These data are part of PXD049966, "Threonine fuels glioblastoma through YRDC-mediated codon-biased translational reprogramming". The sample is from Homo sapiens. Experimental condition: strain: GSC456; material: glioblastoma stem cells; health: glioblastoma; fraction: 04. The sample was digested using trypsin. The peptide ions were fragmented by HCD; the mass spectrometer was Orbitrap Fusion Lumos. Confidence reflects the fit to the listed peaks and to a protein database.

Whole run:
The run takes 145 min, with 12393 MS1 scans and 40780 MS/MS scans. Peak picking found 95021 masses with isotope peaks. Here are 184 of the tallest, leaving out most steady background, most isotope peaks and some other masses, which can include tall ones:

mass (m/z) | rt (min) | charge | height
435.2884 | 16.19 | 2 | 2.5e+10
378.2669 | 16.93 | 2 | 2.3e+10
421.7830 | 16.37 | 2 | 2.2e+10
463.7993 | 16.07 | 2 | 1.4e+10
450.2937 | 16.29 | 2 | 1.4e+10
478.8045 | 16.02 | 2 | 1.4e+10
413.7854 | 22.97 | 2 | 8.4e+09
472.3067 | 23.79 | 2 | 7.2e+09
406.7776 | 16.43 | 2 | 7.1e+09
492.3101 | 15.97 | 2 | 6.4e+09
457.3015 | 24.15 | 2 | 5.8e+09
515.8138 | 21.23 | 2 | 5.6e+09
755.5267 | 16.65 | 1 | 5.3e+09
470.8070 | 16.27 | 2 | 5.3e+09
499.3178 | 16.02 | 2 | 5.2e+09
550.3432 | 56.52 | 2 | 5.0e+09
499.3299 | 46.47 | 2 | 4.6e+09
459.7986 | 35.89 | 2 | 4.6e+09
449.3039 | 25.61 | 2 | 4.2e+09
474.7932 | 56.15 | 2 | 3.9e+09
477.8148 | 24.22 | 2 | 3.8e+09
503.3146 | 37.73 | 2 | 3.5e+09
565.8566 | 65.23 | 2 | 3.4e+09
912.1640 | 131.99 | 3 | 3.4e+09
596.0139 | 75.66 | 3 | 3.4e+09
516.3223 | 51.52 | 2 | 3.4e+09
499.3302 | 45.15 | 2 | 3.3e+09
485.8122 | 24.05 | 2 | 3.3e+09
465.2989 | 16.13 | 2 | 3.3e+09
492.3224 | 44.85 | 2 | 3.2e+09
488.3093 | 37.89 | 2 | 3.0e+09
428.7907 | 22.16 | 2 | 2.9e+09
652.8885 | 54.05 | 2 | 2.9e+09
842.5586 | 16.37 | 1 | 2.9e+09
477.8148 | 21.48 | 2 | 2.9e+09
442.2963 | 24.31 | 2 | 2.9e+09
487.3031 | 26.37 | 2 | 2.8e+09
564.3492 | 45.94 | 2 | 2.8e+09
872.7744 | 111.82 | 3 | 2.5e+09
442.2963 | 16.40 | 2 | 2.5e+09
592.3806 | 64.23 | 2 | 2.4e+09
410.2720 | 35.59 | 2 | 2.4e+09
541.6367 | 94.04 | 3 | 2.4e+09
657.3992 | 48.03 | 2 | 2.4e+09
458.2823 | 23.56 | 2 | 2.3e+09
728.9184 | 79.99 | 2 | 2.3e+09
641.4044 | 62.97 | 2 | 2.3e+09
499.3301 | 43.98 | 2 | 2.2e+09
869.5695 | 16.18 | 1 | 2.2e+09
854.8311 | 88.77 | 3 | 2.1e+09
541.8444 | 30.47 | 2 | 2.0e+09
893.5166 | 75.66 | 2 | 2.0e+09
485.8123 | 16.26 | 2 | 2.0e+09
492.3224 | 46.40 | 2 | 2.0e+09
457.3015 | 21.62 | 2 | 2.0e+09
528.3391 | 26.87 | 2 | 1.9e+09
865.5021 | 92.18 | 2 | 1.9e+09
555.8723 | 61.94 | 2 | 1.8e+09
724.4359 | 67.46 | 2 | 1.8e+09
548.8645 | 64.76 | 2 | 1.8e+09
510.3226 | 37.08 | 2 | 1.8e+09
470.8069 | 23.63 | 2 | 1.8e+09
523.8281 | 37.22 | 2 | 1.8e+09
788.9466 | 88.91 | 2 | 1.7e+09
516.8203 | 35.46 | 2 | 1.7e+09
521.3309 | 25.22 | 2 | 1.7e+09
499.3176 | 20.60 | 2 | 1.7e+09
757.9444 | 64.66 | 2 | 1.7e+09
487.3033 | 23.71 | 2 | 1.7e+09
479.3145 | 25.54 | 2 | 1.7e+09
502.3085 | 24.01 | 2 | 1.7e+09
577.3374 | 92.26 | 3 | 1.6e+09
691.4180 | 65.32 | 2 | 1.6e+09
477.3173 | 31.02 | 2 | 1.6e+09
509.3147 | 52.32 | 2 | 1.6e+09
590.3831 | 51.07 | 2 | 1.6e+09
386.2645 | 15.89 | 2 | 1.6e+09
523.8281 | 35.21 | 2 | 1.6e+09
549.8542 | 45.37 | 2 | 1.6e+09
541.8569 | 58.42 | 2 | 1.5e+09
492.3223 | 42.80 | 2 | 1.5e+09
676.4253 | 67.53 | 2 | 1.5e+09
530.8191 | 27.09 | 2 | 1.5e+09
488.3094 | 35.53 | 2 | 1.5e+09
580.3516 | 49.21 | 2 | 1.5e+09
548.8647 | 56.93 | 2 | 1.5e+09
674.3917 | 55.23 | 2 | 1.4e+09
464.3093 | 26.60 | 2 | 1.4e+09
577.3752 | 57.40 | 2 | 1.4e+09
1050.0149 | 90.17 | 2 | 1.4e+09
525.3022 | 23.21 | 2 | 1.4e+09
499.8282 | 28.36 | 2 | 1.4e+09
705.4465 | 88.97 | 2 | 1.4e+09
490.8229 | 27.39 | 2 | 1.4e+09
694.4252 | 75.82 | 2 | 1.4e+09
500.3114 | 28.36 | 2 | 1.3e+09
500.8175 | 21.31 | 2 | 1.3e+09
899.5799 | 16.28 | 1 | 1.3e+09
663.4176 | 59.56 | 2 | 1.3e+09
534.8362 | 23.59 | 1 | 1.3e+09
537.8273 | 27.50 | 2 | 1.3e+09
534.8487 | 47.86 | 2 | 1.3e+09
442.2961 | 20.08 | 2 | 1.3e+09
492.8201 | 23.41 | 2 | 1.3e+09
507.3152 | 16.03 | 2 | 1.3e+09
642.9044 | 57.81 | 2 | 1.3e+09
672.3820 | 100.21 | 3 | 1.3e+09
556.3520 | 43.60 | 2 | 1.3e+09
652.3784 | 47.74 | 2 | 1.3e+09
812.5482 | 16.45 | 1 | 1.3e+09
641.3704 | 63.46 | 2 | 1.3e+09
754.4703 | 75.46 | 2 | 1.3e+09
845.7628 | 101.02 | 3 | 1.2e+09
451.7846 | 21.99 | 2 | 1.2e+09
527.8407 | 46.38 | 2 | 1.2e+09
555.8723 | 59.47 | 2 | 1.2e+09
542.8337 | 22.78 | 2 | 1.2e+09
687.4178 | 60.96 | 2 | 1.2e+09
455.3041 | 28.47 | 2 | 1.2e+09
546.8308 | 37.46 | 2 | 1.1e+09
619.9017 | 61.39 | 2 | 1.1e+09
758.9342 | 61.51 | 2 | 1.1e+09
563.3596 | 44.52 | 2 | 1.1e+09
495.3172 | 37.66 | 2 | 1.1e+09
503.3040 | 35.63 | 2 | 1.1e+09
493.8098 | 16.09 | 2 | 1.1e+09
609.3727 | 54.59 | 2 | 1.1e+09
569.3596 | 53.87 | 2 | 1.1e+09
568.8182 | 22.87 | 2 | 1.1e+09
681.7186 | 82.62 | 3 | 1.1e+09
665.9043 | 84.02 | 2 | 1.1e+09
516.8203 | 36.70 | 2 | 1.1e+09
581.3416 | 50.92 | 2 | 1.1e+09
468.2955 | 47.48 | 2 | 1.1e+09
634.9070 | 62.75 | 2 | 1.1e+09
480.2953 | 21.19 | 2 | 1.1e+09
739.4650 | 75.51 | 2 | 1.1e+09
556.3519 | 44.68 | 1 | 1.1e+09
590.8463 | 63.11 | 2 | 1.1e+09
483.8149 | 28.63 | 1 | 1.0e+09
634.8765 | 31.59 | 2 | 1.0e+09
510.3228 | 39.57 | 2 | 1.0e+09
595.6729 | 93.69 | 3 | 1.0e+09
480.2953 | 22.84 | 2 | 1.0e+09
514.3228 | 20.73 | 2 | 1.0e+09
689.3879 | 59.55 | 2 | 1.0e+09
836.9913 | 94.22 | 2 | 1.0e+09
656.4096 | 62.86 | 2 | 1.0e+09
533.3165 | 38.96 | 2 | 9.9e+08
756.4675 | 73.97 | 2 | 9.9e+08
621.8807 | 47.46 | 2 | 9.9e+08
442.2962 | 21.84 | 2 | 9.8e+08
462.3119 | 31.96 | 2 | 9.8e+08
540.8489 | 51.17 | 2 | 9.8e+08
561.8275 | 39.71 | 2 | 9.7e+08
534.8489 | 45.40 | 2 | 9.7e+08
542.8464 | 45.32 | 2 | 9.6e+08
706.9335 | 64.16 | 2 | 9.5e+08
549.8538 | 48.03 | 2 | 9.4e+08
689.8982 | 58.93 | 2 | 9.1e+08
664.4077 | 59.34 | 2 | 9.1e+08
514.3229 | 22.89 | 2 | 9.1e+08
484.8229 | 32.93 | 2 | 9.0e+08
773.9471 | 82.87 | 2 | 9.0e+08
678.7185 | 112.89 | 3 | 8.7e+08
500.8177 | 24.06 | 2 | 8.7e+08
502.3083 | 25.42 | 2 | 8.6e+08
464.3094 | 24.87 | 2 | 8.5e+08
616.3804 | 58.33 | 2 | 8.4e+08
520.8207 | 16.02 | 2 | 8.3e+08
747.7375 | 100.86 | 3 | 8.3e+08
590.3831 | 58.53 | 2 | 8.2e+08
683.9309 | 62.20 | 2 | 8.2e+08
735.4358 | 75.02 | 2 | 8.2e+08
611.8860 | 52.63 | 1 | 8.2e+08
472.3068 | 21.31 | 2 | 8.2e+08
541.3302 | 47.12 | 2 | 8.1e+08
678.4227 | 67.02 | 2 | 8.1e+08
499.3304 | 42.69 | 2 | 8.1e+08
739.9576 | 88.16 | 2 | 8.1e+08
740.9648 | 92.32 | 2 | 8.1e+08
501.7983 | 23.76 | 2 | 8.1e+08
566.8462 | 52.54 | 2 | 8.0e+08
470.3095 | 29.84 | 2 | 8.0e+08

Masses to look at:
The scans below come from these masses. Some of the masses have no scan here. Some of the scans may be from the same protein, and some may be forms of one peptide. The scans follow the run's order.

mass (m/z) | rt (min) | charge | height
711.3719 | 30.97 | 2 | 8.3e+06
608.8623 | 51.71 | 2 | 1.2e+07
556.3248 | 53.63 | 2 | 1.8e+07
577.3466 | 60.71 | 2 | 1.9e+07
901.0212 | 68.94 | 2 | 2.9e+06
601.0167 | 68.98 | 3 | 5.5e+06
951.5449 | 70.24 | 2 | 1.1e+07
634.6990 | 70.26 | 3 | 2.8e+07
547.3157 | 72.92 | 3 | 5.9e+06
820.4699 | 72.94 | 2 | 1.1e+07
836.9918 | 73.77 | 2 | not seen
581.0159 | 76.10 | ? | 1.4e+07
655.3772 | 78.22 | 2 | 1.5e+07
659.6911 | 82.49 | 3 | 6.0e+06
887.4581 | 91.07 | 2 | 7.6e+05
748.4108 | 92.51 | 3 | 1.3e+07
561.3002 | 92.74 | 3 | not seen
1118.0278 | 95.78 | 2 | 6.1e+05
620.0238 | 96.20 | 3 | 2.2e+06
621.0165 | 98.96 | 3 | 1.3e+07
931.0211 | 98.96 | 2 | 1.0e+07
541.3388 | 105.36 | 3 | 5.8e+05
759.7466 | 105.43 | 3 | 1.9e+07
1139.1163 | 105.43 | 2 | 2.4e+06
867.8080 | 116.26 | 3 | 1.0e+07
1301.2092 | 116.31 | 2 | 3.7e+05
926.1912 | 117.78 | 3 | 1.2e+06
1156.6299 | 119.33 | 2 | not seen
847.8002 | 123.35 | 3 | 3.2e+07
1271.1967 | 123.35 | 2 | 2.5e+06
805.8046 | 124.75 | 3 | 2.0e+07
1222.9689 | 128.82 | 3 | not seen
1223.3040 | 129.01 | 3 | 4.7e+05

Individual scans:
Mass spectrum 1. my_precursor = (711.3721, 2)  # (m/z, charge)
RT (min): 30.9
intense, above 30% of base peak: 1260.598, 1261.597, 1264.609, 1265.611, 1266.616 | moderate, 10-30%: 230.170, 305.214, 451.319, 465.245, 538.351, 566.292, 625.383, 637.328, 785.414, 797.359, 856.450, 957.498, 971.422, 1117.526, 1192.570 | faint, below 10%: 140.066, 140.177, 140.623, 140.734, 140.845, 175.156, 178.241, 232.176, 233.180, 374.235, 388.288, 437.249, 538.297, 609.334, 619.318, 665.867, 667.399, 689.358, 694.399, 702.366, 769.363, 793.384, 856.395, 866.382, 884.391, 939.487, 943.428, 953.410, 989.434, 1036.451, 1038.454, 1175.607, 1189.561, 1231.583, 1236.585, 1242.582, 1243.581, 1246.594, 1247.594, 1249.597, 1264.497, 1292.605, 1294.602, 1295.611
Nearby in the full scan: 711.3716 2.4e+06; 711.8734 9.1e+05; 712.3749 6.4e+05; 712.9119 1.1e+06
Possible peptides:
1) [TMTpro]-C[Carbamidomethyl]TAC[Carbamidomethyl]SSK[TMTpro]	almost certain
From: Ubiquitin-like modifier-activating enzyme ATG7 (ATG7, O95352)
Annotated peaks:
mz,ion
465.245,b1
957.498,y6
785.414,y4
625.383,y3
637.328,b3
797.359,b4
451.319,y1
856.450,y5
305.214,intact tag
538.351,y2
971.422,b6
566.292,b2
884.391,b5
702.366,precursor-H2O²⁺
437.249,a1
769.363,a4
943.428,a6
609.334,a3
856.395,a5
939.487,y6-H2O
953.410,b6-H2O
538.297,a2
619.318,b3-H2O
866.382,b5-H2O

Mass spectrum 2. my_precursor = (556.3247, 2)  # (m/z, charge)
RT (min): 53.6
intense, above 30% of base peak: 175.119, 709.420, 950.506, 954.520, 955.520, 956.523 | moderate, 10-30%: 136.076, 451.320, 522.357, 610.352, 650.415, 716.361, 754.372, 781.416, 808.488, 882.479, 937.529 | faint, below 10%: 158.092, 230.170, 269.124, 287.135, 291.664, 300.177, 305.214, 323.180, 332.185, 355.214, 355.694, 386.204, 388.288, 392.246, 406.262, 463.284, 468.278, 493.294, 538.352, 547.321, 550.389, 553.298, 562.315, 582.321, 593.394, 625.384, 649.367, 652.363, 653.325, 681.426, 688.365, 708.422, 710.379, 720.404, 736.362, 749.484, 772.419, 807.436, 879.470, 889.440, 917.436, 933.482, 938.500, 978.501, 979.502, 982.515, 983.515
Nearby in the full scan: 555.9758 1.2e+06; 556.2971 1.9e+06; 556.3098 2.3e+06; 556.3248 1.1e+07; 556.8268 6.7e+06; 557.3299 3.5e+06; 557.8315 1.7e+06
Possible peptides:
1) [TMTpro]-SAFVVER	almost certain
From: Signal transducer and activator of transcription 3 (STAT3, P40763)
Annotated peaks:
mz,ion
709.420,b4
175.119,y1
610.352,b3
808.488,b5
937.529,b6
463.284,b2
287.135,y2-NH3
392.246,b1
305.214,intact tag
720.404,y6
386.204,y3-NH3
547.321,precursor-H2O²⁺
681.426,a4
158.092,y1-NH3
649.367,y5

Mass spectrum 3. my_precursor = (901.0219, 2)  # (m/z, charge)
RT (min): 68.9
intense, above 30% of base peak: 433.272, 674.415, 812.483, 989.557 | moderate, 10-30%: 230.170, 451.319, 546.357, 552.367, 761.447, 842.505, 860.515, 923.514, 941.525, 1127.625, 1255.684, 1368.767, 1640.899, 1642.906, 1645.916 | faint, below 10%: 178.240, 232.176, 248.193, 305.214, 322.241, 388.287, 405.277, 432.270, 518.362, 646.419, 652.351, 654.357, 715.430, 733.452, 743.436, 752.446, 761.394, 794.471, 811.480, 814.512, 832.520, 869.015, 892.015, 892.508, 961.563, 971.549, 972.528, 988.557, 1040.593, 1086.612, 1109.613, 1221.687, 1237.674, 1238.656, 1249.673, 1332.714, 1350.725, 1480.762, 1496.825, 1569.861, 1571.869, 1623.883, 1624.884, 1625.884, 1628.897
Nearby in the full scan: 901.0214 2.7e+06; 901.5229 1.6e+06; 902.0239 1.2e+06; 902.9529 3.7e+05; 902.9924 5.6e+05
Possible peptides:
1) [TMTpro]-QIQSVEPYTK[TMTpro]	almost certain
From: Signal transducer and activator of transcription 3 (STAT3, P40763)
Annotated peaks:
mz,ion
812.483,y4
989.557,b6
433.272,b1
674.415,b3
860.515,b5
941.525,y5
546.357,b2
761.447,b4
451.319,y1
1127.625,y7
552.367,y2
923.514,y5-H2O
1368.767,y9
1255.684,y8
842.505,b5-H2O
1040.593,y6
892.508,precursor-NH3²⁺
305.214,intact tag
1249.673,b8
892.015,precursor-H2O²⁺
405.277,a1
518.362,a2
743.436,b4-H2O
1238.656,y8-NH3
832.520,a5
1350.725,b9
961.563,a6
715.430,y3
794.471,y4-H2O
646.419,a3
733.452,a4
1237.674,y8-H2O
972.528,b6-NH3
1086.612,b7
1109.613,y7-H2O
1332.714,b9-H2O
971.549,b6-H2O

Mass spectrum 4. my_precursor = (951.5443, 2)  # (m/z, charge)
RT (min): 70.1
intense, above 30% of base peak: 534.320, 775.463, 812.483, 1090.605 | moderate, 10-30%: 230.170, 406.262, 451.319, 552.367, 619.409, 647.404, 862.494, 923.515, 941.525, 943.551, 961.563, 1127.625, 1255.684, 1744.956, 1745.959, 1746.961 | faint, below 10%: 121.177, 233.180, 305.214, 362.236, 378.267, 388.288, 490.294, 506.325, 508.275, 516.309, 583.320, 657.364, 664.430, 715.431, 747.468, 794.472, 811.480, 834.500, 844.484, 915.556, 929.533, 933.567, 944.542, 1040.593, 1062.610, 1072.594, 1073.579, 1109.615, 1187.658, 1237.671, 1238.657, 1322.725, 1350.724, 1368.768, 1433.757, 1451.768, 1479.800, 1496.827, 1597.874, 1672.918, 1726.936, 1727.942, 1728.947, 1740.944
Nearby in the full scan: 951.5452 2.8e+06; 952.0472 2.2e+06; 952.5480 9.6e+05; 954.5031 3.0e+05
Relative to scan 3, the neutral mass is about 101.04 Da heavier. Recurring here: scan 3's y2, y3, y4, y5, y6, y7, y8 and y9. Shifted by that mass: scan 3's b1 to 534.320 (b2 here), b2 to 647.404 (b3 here), b3 to 775.463 (b4 here), b4 to 862.494 (b5 here), b5 to 961.563 (b6 here).
Possible peptides:
1) [TMTpro]-TQIQSVEPYTK[TMTpro]	almost certain
From: Signal transducer and activator of transcription 3 (STAT3, P40763)
Annotated peaks:
mz,ion
812.483,y4
1090.605,b7
534.320,b2
775.463,b4
647.404,b3
941.525,y5
961.563,b6
451.319,y1
862.494,b5
552.367,y2
1127.625,y7
406.262,b1
943.551,b6-H2O
923.515,y5-H2O
1255.684,y8
619.409,a3
1040.593,y6
305.214,intact tag
844.484,b5-H2O
1350.724,b9
1368.768,y9
1062.610,a7
1238.657,y8-NH3
933.567,a6
747.468,a4
715.431,y3
1451.768,b10
516.309,b2-H2O
506.325,a2
794.472,y4-H2O
378.267,a1
1496.827,y10
1237.671,y8-H2O
1073.579,b7-NH3
834.500,a5
1322.725,a9
1109.615,y7-H2O
1479.800,y10-NH3
1072.594,b7-H2O
1187.658,b8
944.542,b6-NH3
1433.757,b10-H2O

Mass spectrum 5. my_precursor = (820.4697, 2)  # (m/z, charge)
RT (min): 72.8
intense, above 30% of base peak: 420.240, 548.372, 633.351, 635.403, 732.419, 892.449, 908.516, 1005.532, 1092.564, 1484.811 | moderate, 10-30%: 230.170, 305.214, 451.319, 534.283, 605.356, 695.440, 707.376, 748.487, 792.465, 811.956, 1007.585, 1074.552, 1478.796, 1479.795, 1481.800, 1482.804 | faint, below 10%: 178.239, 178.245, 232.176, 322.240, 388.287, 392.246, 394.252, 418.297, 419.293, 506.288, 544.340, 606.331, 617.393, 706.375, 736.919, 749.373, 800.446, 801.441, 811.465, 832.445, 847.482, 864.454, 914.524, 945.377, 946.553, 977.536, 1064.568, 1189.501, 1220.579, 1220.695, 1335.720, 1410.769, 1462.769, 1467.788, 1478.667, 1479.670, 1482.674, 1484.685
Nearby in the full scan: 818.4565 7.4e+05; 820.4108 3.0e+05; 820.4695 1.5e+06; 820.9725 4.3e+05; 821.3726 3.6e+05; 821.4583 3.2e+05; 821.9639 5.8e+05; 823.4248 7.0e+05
Possible peptides:
1) [TMTpro]-DNVVC[Carbamidomethyl]LSPK[TMTpro]	almost certain
From: 60S ribosomal export protein NMD3 (NMD3, Q96D46)
Annotated peaks:
mz,ion
548.372,y2
1092.564,b7
633.351,b3
635.403,y3
732.419,b4
1005.532,b6
908.516,y5
420.240,b1
892.449,b5
451.319,y1
305.214,intact tag
1007.585,y6
605.356,a3
534.283,b2
748.487,y4
1074.552,b7-H2O
811.956,precursor-NH3²⁺
1220.695,y8
977.536,a6
864.454,a5
811.465,precursor-H2O²⁺
392.246,a1
1064.568,a7
617.393,y3-H2O
506.288,a2

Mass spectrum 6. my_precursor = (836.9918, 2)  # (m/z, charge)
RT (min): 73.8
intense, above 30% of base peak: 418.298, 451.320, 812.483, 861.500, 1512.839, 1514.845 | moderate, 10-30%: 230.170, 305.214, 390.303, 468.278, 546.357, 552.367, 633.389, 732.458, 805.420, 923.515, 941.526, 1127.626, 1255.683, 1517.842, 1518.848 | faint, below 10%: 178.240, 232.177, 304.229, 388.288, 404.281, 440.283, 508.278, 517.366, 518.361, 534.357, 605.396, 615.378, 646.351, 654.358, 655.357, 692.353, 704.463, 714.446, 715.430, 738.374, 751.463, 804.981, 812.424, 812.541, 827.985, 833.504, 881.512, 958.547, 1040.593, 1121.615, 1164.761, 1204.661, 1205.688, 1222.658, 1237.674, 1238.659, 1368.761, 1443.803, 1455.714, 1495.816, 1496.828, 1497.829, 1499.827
Against scan 3, this peptide measures about 128.06 Da lighter. Shared peaks include scan 3's y1, y2, y3, y4, y5, y6, y7 and y8. Shifted by that mass: that scan's b2 to 418.298 (b1 here), b3 to 546.357 (b2 here), b4 to 633.389 (b3 here), b5 to 732.458 (b4 here), b6 to 861.500 (b5 here).
Possible peptides:
1) [TMTpro]-IQSVEPYTK[TMTpro]	almost certain
From: Signal transducer and activator of transcription 3 (STAT3, P40763)
Annotated peaks:
mz,ion
812.483,y4
861.500,b5
418.298,b1
451.320,y1
732.458,b4
305.214,intact tag
633.389,b3
390.303,a1
941.526,y5
546.357,b2
552.367,y2
1127.626,y7
923.515,y5-H2O
1255.683,y8
1222.658,b8
1040.593,y6
704.463,a4
1238.659,y8-NH3
827.985,precursor-H2O²⁺
1121.615,b7
714.446,b4-H2O
833.504,a5
1237.674,y8-H2O
715.430,y3
615.378,b3-H2O
518.361,a2
605.396,a3
1204.661,b8-H2O
958.547,b6
534.357,y2-H2O

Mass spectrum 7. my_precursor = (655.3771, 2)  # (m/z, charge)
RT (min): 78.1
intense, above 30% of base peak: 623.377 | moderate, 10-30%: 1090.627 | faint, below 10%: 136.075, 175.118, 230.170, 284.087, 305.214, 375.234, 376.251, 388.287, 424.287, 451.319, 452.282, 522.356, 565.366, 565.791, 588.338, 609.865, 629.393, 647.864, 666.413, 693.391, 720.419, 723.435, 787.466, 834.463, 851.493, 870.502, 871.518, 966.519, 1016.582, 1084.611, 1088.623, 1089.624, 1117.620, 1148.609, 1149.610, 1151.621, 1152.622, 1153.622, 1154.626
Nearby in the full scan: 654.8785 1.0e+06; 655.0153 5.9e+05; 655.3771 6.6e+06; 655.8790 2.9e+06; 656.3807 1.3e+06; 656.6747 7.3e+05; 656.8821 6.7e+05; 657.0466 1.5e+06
Possible peptides:
1) [TMTpro]-AM[Oxidation]AVLESLR	highly likely
From: Glutamine--tRNA ligase (QARS1, P47897)
Annotated peaks:
mz,ion
623.377,precursor-CH4SO²⁺
305.214,intact tag
175.118,y1
375.234,y3
376.251,b1
871.518,b6-CH4SO
693.391,b4
787.466,y7
870.502,y8-CH4SO
1117.620,b8-H2O
629.393,b4-CH4SO

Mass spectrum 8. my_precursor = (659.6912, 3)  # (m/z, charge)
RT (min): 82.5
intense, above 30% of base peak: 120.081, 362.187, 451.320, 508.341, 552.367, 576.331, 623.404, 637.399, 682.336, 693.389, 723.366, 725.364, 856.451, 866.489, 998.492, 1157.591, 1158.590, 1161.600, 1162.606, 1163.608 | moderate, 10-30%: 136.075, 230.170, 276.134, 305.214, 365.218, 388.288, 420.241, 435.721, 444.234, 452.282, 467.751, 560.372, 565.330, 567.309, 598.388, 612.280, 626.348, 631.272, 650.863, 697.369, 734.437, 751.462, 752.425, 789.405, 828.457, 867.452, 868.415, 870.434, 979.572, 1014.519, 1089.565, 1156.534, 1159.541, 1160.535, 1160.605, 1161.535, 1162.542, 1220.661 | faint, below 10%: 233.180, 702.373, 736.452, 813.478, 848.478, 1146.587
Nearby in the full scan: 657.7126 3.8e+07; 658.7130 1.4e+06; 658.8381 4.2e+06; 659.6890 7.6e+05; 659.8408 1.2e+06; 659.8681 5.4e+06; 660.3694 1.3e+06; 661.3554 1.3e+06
Possible peptides:
1) [TMTpro]-DGVM[Oxidation]FQIDQATK[TMTpro]	almost certain
From: Mammalian ependymin-related protein 1 (EPDR1, Q9UM22)
Annotated peaks:
mz,ion
451.320,y1
723.366,b4
552.367,y2
576.331,b3
1162.606,b8-CH4SO
623.404,y3
998.492,b6
866.489,y5
120.081,immonium F
305.214,intact tag
870.434,b5
420.241,b1
751.462,y4
734.437,y4-NH3
979.572,y6
848.478,y5-H2O

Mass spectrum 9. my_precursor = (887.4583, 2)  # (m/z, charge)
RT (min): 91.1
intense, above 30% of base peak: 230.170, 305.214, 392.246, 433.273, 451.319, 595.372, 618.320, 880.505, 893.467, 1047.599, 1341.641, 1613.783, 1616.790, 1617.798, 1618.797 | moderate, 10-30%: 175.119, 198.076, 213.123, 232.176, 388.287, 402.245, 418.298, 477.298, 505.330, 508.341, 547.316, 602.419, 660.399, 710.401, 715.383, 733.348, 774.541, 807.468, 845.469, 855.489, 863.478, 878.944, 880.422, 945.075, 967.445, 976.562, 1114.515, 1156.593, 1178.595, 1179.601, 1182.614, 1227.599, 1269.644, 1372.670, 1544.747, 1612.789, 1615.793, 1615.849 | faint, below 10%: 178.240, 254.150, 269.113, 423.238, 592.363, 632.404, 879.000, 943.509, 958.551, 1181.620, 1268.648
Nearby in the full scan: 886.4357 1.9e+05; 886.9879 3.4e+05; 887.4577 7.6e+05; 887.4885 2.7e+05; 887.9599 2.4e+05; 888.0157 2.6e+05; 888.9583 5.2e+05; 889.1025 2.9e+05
Possible peptides:
1) [TMTpro]-QNLFSFDSEVQR	almost certain
From: Dedicator of cytokinesis protein 11 (DOCK11, Q5JSL3)
Annotated peaks:
mz,ion
618.320,y5
305.214,intact tag
1341.641,y11
433.273,b1
878.944,precursor-NH3²⁺
1156.593,b7
660.399,b3
1114.515,y9
175.119,y1
807.468,b4
967.445,y8
402.245,y3
547.316,b2
880.422,y7
1372.670,b9
1227.599,y10
733.348,y6
632.404,a3

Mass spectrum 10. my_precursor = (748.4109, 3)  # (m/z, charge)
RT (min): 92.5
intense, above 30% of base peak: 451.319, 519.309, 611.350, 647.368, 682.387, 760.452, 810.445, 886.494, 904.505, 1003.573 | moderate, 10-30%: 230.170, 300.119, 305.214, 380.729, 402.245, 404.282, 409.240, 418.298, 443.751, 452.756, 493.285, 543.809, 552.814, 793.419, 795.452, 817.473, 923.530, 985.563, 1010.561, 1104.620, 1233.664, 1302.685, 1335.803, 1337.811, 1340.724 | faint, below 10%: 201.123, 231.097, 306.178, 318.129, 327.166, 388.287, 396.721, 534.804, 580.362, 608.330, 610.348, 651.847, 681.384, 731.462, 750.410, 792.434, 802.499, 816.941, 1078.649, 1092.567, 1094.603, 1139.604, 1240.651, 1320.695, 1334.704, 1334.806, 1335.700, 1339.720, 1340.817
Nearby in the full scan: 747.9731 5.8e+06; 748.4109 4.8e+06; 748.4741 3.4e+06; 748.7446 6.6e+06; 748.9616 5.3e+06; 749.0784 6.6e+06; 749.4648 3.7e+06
Possible peptides:
1) [TMTpro]-VNQIGSVTESLQAC[Carbamidomethyl]K[TMTpro] isolated at M+1	highly likely
From: Alpha-enolase (ENO1, P06733) (or a close relative)
Annotated peaks:
mz,ion
682.387,y3
611.350,y2
451.319,y1
810.445,y4
886.494,b6-NH3
793.419,y4-NH3
404.282,b1
1302.685,b10-NH3
300.119,int(TES-H2O)
985.563,b7-NH3
1340.724,y9 iso1
305.214,intact tag
1010.561,y6
923.530,y5
231.097,int(TE)
1339.720,y9
1240.651,y8
318.129,int(TES)
1139.604,y7
201.123,int(VT)
792.434,y4-H2O
306.178,y2²⁺

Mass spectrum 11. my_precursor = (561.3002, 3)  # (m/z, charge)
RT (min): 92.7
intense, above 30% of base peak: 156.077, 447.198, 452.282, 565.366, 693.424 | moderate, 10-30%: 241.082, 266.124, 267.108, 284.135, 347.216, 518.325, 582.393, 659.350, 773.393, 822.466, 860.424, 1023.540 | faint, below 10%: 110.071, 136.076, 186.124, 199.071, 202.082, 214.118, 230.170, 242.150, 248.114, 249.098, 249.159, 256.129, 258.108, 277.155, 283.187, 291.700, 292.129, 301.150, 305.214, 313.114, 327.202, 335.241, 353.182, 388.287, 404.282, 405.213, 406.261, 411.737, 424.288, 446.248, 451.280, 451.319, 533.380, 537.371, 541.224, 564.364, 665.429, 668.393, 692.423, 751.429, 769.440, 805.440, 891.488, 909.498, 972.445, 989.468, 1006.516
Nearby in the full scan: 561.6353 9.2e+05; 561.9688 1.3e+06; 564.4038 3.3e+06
Possible peptides:
1) [TMTpro]-FLQESNVLYQH	almost certain
From: Signal transducer and activator of transcription 3 (STAT3, P40763)
Annotated peaks:
mz,ion
452.282,b1
565.366,b2
693.424,b3
156.077,y1
447.198,y3
267.108,y2-NH3
822.466,b4
1023.540,b6
284.135,y2
266.124,y2-H2O
773.393,y6
860.424,y7
659.350,y5
305.214,intact tag
136.076,immonium Y
110.071,immonium H
424.288,a1
989.468,y8
909.498,b5
891.488,b5-H2O
202.082,int(SN)
301.150,int(SNV)
258.108,int(QE)
292.129,int(YQ)
537.371,a2
405.213,int(LYQ)
805.440,b4-NH3
1006.516,b6-NH3
242.150,int(LQ)
186.124,int(NV-CO)
214.118,int(NV)
972.445,y8-NH3
327.202,int(NVL)
277.155,int(LY)
249.159,int(LY-CO)
665.429,a3

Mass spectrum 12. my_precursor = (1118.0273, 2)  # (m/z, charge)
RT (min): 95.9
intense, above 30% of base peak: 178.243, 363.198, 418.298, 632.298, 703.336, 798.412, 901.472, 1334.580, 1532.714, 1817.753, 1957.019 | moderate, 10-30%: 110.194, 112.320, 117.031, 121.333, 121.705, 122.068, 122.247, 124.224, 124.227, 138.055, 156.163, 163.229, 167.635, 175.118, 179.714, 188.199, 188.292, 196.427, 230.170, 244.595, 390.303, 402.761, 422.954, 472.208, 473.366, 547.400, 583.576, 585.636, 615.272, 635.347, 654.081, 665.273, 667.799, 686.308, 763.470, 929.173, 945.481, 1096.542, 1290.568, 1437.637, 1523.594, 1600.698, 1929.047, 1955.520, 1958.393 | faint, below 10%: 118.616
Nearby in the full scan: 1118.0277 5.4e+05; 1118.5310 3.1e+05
Possible peptides:
1) [TMTpro]-LGC[Carbamidomethyl]YFC[Carbamidomethyl]NDVVAPGDSTR	almost certain
From: Ubiquitin-like modifier-activating enzyme ATG7 (ATG7, O95352)
Annotated peaks:
mz,ion
901.472,y9
632.298,y6
363.198,y3
1334.580,b8
418.298,b1
703.336,y7
1817.753,y16
1532.714,b10
798.412,b4
1290.568,y12
390.303,a1
1600.698,y14
1437.637,y13
686.308,y7-NH3
945.481,b5
635.347,b3
615.272,y6-NH3
175.118,y1

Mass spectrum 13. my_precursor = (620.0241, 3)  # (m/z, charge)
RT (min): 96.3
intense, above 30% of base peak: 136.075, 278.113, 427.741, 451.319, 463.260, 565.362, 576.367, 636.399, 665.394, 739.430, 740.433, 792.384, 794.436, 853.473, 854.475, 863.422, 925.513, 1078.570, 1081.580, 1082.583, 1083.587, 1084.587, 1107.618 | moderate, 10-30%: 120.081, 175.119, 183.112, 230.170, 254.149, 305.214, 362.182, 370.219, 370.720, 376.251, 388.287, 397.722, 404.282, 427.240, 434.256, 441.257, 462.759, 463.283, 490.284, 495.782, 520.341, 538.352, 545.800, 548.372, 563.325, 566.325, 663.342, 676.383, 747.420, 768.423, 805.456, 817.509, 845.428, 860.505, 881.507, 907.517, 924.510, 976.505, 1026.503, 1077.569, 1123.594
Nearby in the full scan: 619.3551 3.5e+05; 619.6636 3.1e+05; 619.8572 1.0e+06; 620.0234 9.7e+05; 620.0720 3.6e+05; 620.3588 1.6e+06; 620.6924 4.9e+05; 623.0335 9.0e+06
Possible peptides:
1) [TMTpro]-NFVELTDVANK[TMTpro]	almost certain
From: Bifunctional 3'-5' exonuclease/ATP-dependent helicase WRN (WRN, Q14191)
Annotated peaks:
mz,ion
794.436,b4
451.319,y1
636.399,y3
565.362,y2
665.394,b3
1123.594,b7
566.325,b2
305.214,intact tag
120.081,immonium F
907.517,b5

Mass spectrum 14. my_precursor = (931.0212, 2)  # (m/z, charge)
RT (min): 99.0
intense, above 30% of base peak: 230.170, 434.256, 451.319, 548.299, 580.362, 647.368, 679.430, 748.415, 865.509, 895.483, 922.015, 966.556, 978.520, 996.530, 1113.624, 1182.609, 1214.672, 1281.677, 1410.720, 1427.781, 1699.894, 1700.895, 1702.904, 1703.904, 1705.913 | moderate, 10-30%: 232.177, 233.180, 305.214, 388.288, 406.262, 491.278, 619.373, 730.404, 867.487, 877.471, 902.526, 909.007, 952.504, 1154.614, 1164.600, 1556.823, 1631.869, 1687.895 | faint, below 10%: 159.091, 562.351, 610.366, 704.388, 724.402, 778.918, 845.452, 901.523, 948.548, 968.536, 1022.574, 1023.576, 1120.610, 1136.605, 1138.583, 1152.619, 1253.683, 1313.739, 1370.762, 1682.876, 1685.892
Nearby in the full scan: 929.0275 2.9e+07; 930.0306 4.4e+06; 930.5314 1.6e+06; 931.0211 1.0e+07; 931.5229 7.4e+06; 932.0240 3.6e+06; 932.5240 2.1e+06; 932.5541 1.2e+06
Possible peptides:
1) [TMTpro]-EGGVTFTWVEK[TMTpro]	almost certain
From: Signal transducer and activator of transcription 3 (STAT3, P40763)
Annotated peaks:
mz,ion
451.319,y1
580.362,y2
996.530,b7
647.368,b4
865.509,y4
434.256,b1
966.556,y5
679.430,y3
748.415,b5
1214.672,y7
1281.677,b9
895.483,b6
1410.720,b10
1182.609,b8
922.015,precursor-H2O²⁺
1427.781,y10
548.299,b3
1113.624,y6
978.520,b7-H2O
305.214,intact tag
619.373,a4
1164.600,b8-H2O
1154.614,a8
877.471,b6-H2O
406.262,a1
491.278,b2
867.487,a6
730.404,b5-H2O
968.536,a7
159.091,immonium W
1370.762,y9
562.351,y2-H2O
1253.683,a9
1313.739,y8
948.548,y5-H2O

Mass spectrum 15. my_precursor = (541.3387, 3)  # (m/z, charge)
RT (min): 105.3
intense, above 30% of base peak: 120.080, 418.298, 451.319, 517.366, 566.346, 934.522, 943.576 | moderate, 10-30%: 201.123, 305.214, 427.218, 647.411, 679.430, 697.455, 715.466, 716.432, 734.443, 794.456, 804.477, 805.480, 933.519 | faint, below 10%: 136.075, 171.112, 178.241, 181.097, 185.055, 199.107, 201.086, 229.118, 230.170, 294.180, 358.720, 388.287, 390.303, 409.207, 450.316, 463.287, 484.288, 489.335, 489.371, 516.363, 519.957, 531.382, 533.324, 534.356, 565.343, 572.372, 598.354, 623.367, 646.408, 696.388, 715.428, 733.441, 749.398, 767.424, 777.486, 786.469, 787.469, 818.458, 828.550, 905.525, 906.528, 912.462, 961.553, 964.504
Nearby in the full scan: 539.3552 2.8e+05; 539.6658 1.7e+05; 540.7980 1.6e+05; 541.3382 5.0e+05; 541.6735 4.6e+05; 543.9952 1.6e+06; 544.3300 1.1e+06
Possible peptides:
1) [TMTpro]-LVPTLDLDK[TMTpro]	almost certain
From: Ubiquitin-like modifier-activating enzyme ATG7 (ATG7, O95352)
Annotated peaks:
mz,ion
517.366,b2
566.346,y2
451.319,y1
418.298,b1
943.576,b6
427.218,int(PTLD)
715.466,b4
794.456,y4
697.455,b4-H2O
679.430,y3
201.123,int(LD-CO)
305.214,intact tag
390.303,a1
229.118,int(LD)
489.371,a2
181.097,int(PT-H2O)
828.550,b5
199.107,int(PT)
171.112,int(PT-CO)

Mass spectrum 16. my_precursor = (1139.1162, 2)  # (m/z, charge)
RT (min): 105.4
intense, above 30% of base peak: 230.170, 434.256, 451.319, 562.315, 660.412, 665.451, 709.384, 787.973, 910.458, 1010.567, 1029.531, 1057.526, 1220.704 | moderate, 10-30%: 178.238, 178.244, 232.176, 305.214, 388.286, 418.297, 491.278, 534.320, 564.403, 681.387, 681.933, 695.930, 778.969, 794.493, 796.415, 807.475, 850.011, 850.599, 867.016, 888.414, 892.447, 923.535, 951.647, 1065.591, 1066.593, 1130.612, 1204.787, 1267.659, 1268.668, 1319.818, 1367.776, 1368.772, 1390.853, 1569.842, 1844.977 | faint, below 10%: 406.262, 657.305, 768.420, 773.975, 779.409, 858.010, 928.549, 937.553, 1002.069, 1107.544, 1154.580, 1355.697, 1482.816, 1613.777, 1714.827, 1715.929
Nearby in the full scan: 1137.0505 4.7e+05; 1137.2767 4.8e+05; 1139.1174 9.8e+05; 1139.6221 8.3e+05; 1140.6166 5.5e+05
Possible peptides:
1) [TMTpro]-EGAFSNFPISEETIK[TMTpro]	almost certain
From: Nucleolar RNA helicase 2 (DDX21, Q9NR30) (or a close relative)
Annotated peaks:
mz,ion
451.319,y1
1057.526,b7
1220.704,y8
910.458,b6
1010.567,y6
562.315,b3
434.256,b1
1029.531,a7
665.451,y3
709.384,b4
564.403,y2
305.214,intact tag
1130.612,precursor-NH3²⁺
796.415,b5
1268.668,b9 iso1
491.278,b2
794.493,y4
1368.772,y9 iso1
681.387,a4
1267.659,b9
534.320,a3
1367.776,y9
923.535,y5
892.447,b6-H2O
1715.929,y12
657.305,int(PISEET)
406.262,a1
1154.580,b8
768.420,a5

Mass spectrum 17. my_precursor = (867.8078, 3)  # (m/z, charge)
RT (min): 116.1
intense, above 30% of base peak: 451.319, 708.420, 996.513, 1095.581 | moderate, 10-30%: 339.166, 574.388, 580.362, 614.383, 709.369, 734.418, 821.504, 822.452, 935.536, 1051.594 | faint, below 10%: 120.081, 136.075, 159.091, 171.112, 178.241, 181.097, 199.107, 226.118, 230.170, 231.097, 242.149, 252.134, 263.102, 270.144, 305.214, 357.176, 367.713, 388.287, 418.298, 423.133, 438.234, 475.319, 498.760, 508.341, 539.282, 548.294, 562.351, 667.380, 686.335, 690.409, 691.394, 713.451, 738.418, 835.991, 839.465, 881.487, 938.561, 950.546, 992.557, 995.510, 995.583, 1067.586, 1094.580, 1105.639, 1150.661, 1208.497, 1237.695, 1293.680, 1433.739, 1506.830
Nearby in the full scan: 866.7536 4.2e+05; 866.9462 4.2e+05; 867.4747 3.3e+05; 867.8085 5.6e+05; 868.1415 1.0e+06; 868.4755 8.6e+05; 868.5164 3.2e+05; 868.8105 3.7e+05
Possible peptides:
1) [TMTpro]-LGVC[Carbamidomethyl]FDVPTASVTEIQEK[TMTpro]	almost certain
From: Nucleolar RNA helicase 2 (DDX21, Q9NR30)
Annotated peaks:
mz,ion
1095.581,b7
996.513,b6
451.319,y1
708.420,y3
580.362,y2
1051.594,y6
574.388,b3
821.504,y4
734.418,b4
691.394,y3-NH3
252.134,int(PTA-H2O)
418.298,b1
181.097,int(PT-H2O)
305.214,intact tag
423.133,int(C[Carbamidomethyl]FD)
950.546,y5
1067.586,a7
120.081,immonium F
357.176,int(PTAS)
270.144,int(PTA)
1237.695,y8
690.409,y3-H2O
1506.830,y11
199.107,int(PT)
475.319,b2
263.102,int(FD)
562.351,y2-H2O
1150.661,y7
881.487,b5
242.149,int(IQ)
231.097,int(TE)
1293.680,b9
171.112,int(PT-CO)
1433.739,b11-H2O

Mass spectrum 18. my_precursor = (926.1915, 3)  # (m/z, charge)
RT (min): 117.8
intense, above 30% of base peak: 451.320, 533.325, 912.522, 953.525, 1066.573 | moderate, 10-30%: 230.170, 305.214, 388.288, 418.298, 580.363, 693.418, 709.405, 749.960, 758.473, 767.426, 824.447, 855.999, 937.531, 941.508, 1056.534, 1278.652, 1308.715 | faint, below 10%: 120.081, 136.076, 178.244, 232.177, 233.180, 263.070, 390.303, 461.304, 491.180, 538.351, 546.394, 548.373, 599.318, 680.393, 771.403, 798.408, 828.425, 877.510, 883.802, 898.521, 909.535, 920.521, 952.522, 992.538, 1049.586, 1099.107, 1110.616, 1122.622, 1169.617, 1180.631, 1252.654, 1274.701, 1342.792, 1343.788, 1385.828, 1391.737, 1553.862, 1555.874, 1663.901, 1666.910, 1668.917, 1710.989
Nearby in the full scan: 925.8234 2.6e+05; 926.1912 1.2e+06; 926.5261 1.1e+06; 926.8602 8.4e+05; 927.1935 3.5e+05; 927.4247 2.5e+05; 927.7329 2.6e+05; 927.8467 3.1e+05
Possible peptides:
1) [TMTpro]-LDFSGIEPDIK[TMTpro]PFEEK[TMTpro]	almost certain
From: Dedicator of cytokinesis protein 11 (DOCK11, Q5JSL3)
Annotated peaks:
mz,ion
953.525,y5
1066.573,b7
451.320,y1
533.325,b2
912.522,b11²⁺
305.214,intact tag
749.960,y7²⁺
1278.652,b9
824.447,b5
418.298,b1
937.531,b6
855.999,y9²⁺
580.363,y2
767.426,b4
758.473,int(PDIK[TMTpro])
709.405,y3
693.418,y6²⁺
680.393,b3
390.303,a1
1391.737,b10
920.521,y10²⁺
1385.828,y6
546.394,int(IK[TMTpro])
1710.989,y9
909.535,a6
1122.622,y14²⁺
120.081,immonium F
1099.107,b14²⁺

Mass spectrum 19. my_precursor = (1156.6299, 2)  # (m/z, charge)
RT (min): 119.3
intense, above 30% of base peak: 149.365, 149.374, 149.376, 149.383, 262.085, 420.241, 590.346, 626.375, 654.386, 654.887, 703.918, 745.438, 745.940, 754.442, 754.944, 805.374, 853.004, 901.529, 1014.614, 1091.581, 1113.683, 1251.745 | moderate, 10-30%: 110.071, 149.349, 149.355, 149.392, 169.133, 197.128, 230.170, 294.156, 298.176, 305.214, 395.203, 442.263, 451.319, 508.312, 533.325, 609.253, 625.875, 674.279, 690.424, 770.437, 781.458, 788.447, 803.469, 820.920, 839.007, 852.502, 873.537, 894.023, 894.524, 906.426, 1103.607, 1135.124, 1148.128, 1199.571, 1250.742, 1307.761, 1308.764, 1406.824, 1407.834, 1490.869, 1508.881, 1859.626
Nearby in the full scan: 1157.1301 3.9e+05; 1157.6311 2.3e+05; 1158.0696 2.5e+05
Possible peptides:
1) [TMTpro]-DLGPTLLVHGVTPVTC[Carbamidomethyl]TDL	almost certain
From: Solute carrier family 12 member 9 (SLC12A9, Q9BXP2)
Annotated peaks:
mz,ion
1014.614,b7
420.241,b1
1113.683,b8
805.374,y7
901.529,b6
654.887,b10²⁺ iso1
703.918,b11²⁺
654.386,b10²⁺
754.944,b12²⁺ iso1
745.940,b12-H2O²⁺ iso1
590.346,b3
262.085,int(TC[Carbamidomethyl])
754.442,b12²⁺
1251.745,b9 iso1
745.438,b12-H2O²⁺
894.524,b15-H2O²⁺ iso1
533.325,b2
1199.571,y11
1407.834,b11 iso1
298.176,int(VTP)
1250.742,b9
674.279,int(PVTC[Carbamidomethyl]TD)
788.447,b5
1406.824,b11
906.426,y8
894.023,b15-H2O²⁺
1308.764,b10 iso1
1307.761,b10
197.128,int(PV)
625.875,b9²⁺
294.156,int(VHG)
395.203,int(HGVT)
873.537,a6
770.437,b5-H2O
169.133,int(PV-CO)
609.253,y5
305.214,intact tag
852.502,b14²⁺
110.071,immonium H

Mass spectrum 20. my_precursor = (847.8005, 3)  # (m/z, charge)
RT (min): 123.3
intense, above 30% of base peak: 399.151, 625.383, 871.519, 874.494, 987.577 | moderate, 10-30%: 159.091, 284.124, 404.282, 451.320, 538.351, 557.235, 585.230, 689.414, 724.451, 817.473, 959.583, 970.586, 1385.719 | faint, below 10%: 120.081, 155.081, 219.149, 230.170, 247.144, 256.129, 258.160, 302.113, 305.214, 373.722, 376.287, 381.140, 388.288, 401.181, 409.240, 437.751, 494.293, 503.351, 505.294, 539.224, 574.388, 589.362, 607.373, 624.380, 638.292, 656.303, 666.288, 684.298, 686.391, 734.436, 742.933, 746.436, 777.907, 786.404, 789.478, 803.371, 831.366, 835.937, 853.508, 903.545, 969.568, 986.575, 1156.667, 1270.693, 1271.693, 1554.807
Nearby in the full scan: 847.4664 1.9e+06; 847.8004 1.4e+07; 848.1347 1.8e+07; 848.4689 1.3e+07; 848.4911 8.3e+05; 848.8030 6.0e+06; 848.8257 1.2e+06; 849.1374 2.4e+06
Possible peptides:
1) [TMTpro]-VVADGAGLPGEDWVFVSSK[TMTpro]	almost certain
From: GDP-L-fucose synthase (GFUS, Q13630)
Annotated peaks:
mz,ion
987.577,b8
625.383,y3
874.494,b7
399.151,int(PGED)
871.519,y5
538.351,y2
724.451,y4
451.320,y1
585.230,int(PGEDW)
959.583,a8
689.414,b4
159.091,immonium W
817.473,b6
284.124,int(PGE)
1385.719,b12
970.586,y6
404.282,b1
684.298,int(PGEDWV)
503.351,b2
746.436,b5
574.388,b3
219.149,int(VF-CO)
969.568,b8-H2O
777.907,y11²⁺
1554.807,y11
1271.693,y8
302.113,int(DW)
247.144,int(VF)
305.214,intact tag
401.181,int(DWV)
607.373,y3-H2O
1270.693,b11
155.081,int(PG)
1156.667,y7
120.081,immonium F
376.287,a1
853.508,y5-H2O
789.478,a6

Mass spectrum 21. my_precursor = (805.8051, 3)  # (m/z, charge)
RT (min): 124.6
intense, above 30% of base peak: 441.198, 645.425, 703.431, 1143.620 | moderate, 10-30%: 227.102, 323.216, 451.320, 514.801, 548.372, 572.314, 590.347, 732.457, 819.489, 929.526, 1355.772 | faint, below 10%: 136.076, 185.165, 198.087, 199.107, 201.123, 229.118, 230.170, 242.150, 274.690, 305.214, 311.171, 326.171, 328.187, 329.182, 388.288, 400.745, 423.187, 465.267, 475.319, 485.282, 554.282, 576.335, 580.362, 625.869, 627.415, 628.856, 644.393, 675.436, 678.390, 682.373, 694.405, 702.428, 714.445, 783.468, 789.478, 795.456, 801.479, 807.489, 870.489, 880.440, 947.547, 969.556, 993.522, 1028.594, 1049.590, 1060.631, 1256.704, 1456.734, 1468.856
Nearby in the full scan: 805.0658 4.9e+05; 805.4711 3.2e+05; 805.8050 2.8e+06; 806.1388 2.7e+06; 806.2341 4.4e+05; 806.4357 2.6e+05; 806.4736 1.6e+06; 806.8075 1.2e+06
Possible peptides:
1) [TMTpro]-GLDIPEVDLVIQSSPPK[TMTpro]	almost certain
From: Nucleolar RNA helicase 2 (DDX21, Q9NR30)
Annotated peaks:
mz,ion
703.431,b4
645.425,y3
441.198,int(PEVD)
1143.620,b8
451.320,y1
548.372,y2
590.347,b3
732.457,y4
323.216,y3²⁺
929.526,b6
819.489,y5
1355.772,b10
227.102,int(PE)
1256.704,b9
554.282,int(PEVDL)
465.267,y6-H2O²⁺
947.547,y6
1028.594,b7
274.690,y2²⁺
1060.631,y7
326.171,int(DIP)
242.150,int(IQ)
694.405,y10²⁺
1468.856,b11
305.214,intact tag
311.171,int(IQS-H2O)
675.436,a4
328.187,int(VDL)
475.319,b2
627.415,y3-H2O
714.445,y4-H2O
229.118,int(LD)
801.479,y5-H2O
201.123,int(LD-CO)
199.107,int(PE-CO)
329.182,int(IQS)

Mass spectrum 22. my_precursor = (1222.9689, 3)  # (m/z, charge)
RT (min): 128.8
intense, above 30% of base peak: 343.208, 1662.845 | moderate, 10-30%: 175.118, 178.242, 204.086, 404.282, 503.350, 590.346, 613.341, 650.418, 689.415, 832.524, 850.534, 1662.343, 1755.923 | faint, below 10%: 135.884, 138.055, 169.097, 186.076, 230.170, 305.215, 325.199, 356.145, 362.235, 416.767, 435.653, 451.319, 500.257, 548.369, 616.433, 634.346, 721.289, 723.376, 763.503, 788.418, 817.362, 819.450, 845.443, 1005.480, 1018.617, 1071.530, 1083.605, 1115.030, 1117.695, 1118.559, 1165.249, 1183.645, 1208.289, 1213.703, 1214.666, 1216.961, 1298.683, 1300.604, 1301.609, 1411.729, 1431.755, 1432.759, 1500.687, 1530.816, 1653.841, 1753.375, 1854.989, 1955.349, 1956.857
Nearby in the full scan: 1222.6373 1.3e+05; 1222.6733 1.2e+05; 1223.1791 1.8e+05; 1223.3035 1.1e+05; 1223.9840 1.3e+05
Possible peptides:
1) [TMTpro]-GTGGGPGGPEGGDAEGPITALTFLYLPRPPADPAR isolated at M+1	highly likely
From: Solute carrier family 12 member 9 (SLC12A9, Q9BXP2)
Annotated peaks:
mz,ion
343.208,y3
1662.845,b32²⁺ iso1
1662.343,b32²⁺
175.118,y1
1183.645,y22²⁺
845.443,b8
1216.961,precursor-NH3³⁺
1500.687,b15
1083.605,y20²⁺
1071.530,b10
1653.841,b32-NH3²⁺
634.346,b5
1301.609,b13 iso1
305.215,intact tag
1300.604,b13
362.235,b1
788.418,b7
723.376,y7
325.199,y3-H2O

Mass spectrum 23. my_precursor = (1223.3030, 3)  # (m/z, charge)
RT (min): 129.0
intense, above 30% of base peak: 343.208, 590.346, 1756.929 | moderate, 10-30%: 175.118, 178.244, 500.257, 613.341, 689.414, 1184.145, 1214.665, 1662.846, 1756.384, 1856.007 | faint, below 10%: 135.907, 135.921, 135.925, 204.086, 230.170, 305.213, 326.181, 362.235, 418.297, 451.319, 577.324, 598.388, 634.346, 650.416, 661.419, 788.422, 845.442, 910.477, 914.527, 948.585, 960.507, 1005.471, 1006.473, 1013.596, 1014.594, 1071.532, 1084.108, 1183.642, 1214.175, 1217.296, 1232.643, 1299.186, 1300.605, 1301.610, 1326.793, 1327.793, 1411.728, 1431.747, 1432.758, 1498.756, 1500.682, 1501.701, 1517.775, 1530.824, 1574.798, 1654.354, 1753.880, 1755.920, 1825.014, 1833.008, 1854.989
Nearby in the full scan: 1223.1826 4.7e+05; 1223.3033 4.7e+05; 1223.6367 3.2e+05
Possible peptides:
1) [TMTpro]-GTGGGPGGPEGGDAEGPITALTFLYLPRPPADPAR isolated at M+2	highly likely
From: Solute carrier family 12 member 9 (SLC12A9, Q9BXP2)
Annotated peaks:
mz,ion
343.208,y3
1184.145,y22²⁺ iso1
175.118,y1
634.346,b5
1301.610,b13 iso1
362.235,b1
1071.532,b10
1183.642,y22²⁺
1300.605,b13
845.442,b8
1232.643,y23-NH3²⁺
577.324,b4
1500.682,b15
788.422,b7
326.181,y3-NH3
305.213,intact tag

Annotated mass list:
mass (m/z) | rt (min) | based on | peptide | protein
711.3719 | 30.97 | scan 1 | [TMTpro]-C[Carbamidomethyl]TAC[Carbamidomethyl]SSK[TMTpro] | ATG7
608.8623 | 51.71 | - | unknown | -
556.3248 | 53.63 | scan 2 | [TMTpro]-SAFVVER | STAT3
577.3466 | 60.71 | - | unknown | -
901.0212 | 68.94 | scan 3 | [TMTpro]-QIQSVEPYTK[TMTpro] | STAT3
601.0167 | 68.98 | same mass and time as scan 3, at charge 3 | [TMTpro]-QIQSVEPYTK[TMTpro] | STAT3
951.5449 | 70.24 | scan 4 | [TMTpro]-TQIQSVEPYTK[TMTpro] | STAT3
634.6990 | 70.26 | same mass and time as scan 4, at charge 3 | [TMTpro]-TQIQSVEPYTK[TMTpro] | STAT3
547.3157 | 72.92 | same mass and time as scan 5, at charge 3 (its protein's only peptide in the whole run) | [TMTpro]-DNVVC[Carbamidomethyl]LSPK[TMTpro] | NMD3 (rests on one peptide)
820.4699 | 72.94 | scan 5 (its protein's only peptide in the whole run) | [TMTpro]-DNVVC[Carbamidomethyl]LSPK[TMTpro] | NMD3 (rests on one peptide)
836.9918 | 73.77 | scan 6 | [TMTpro]-IQSVEPYTK[TMTpro] | STAT3
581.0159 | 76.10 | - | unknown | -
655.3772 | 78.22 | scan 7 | [TMTpro]-AM[Oxidation]AVLESLR | QARS1
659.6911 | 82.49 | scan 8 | [TMTpro]-DGVM[Oxidation]FQIDQATK[TMTpro] | EPDR1
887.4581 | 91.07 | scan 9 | [TMTpro]-QNLFSFDSEVQR | DOCK11
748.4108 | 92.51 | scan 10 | [TMTpro]-VNQIGSVTESLQAC[Carbamidomethyl]K[TMTpro] isolated at M+1 | ENO1 (or a close relative)
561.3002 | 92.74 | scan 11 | [TMTpro]-FLQESNVLYQH | STAT3
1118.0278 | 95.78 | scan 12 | [TMTpro]-LGC[Carbamidomethyl]YFC[Carbamidomethyl]NDVVAPGDSTR | ATG7
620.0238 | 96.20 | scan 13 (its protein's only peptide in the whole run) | [TMTpro]-NFVELTDVANK[TMTpro] | WRN (rests on one peptide)
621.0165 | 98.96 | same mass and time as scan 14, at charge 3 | [TMTpro]-EGGVTFTWVEK[TMTpro] | STAT3
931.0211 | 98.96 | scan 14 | [TMTpro]-EGGVTFTWVEK[TMTpro] | STAT3
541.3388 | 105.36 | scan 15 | [TMTpro]-LVPTLDLDK[TMTpro] | ATG7
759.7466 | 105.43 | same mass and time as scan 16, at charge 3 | [TMTpro]-EGAFSNFPISEETIK[TMTpro] | DDX21 (or a close relative)
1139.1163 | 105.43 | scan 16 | [TMTpro]-EGAFSNFPISEETIK[TMTpro] | DDX21 (or a close relative)
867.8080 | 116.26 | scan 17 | [TMTpro]-LGVC[Carbamidomethyl]FDVPTASVTEIQEK[TMTpro] | DDX21
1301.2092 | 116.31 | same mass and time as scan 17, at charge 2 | [TMTpro]-LGVC[Carbamidomethyl]FDVPTASVTEIQEK[TMTpro] | DDX21
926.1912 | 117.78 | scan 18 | [TMTpro]-LDFSGIEPDIK[TMTpro]PFEEK[TMTpro] | DOCK11
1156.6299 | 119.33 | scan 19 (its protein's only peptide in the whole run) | [TMTpro]-DLGPTLLVHGVTPVTC[Carbamidomethyl]TDL | SLC12A9 (rests on one peptide)
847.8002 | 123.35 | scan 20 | [TMTpro]-VVADGAGLPGEDWVFVSSK[TMTpro] | GFUS
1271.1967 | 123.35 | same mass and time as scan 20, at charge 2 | [TMTpro]-VVADGAGLPGEDWVFVSSK[TMTpro] | GFUS
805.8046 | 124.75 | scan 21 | [TMTpro]-GLDIPEVDLVIQSSPPK[TMTpro] | DDX21
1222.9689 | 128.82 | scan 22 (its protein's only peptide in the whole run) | [TMTpro]-GTGGGPGGPEGGDAEGPITALTFLYLPRPPADPAR isolated at M+1 | SLC12A9 (rests on one peptide)
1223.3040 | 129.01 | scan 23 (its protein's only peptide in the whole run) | [TMTpro]-GTGGGPGGPEGGDAEGPITALTFLYLPRPPADPAR isolated at M+2 | SLC12A9 (rests on one peptide)

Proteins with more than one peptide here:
- Scans 1, 12 and 15: 3 peptides of Ubiquitin-like modifier-activating enzyme ATG7 (ATG7, O95352). These scans cover residues 344-352, 548-564 and 646-652 of its 703 residues.
- Scans 2, 3, 4, 6, 11 and 14: 6 peptides of Signal transducer and activator of transcription 3 (STAT3, P40763). These scans cover residues 71-81, 319-325, 616-626 and 632-642 of its 770 residues.
- Scans 9 and 18: 2 peptides of Dedicator of cytokinesis protein 11 (DOCK11, Q5JSL3). These scans cover residues 335-362 of its 2073 residues.
- Scans 16, 17 and 21: 3 peptides of Nucleolar RNA helicase 2 (DDX21, Q9NR30). These scans cover residues 185-199, 500-516 and 679-696 of its 783 residues. 1 of the peptides could also come from a close relative.
- Scans 19, 22 and 23: 2 peptides of Solute carrier family 12 member 9 (SLC12A9, Q9BXP2). These scans cover residues 848-882 and 896-914 of its 914 residues.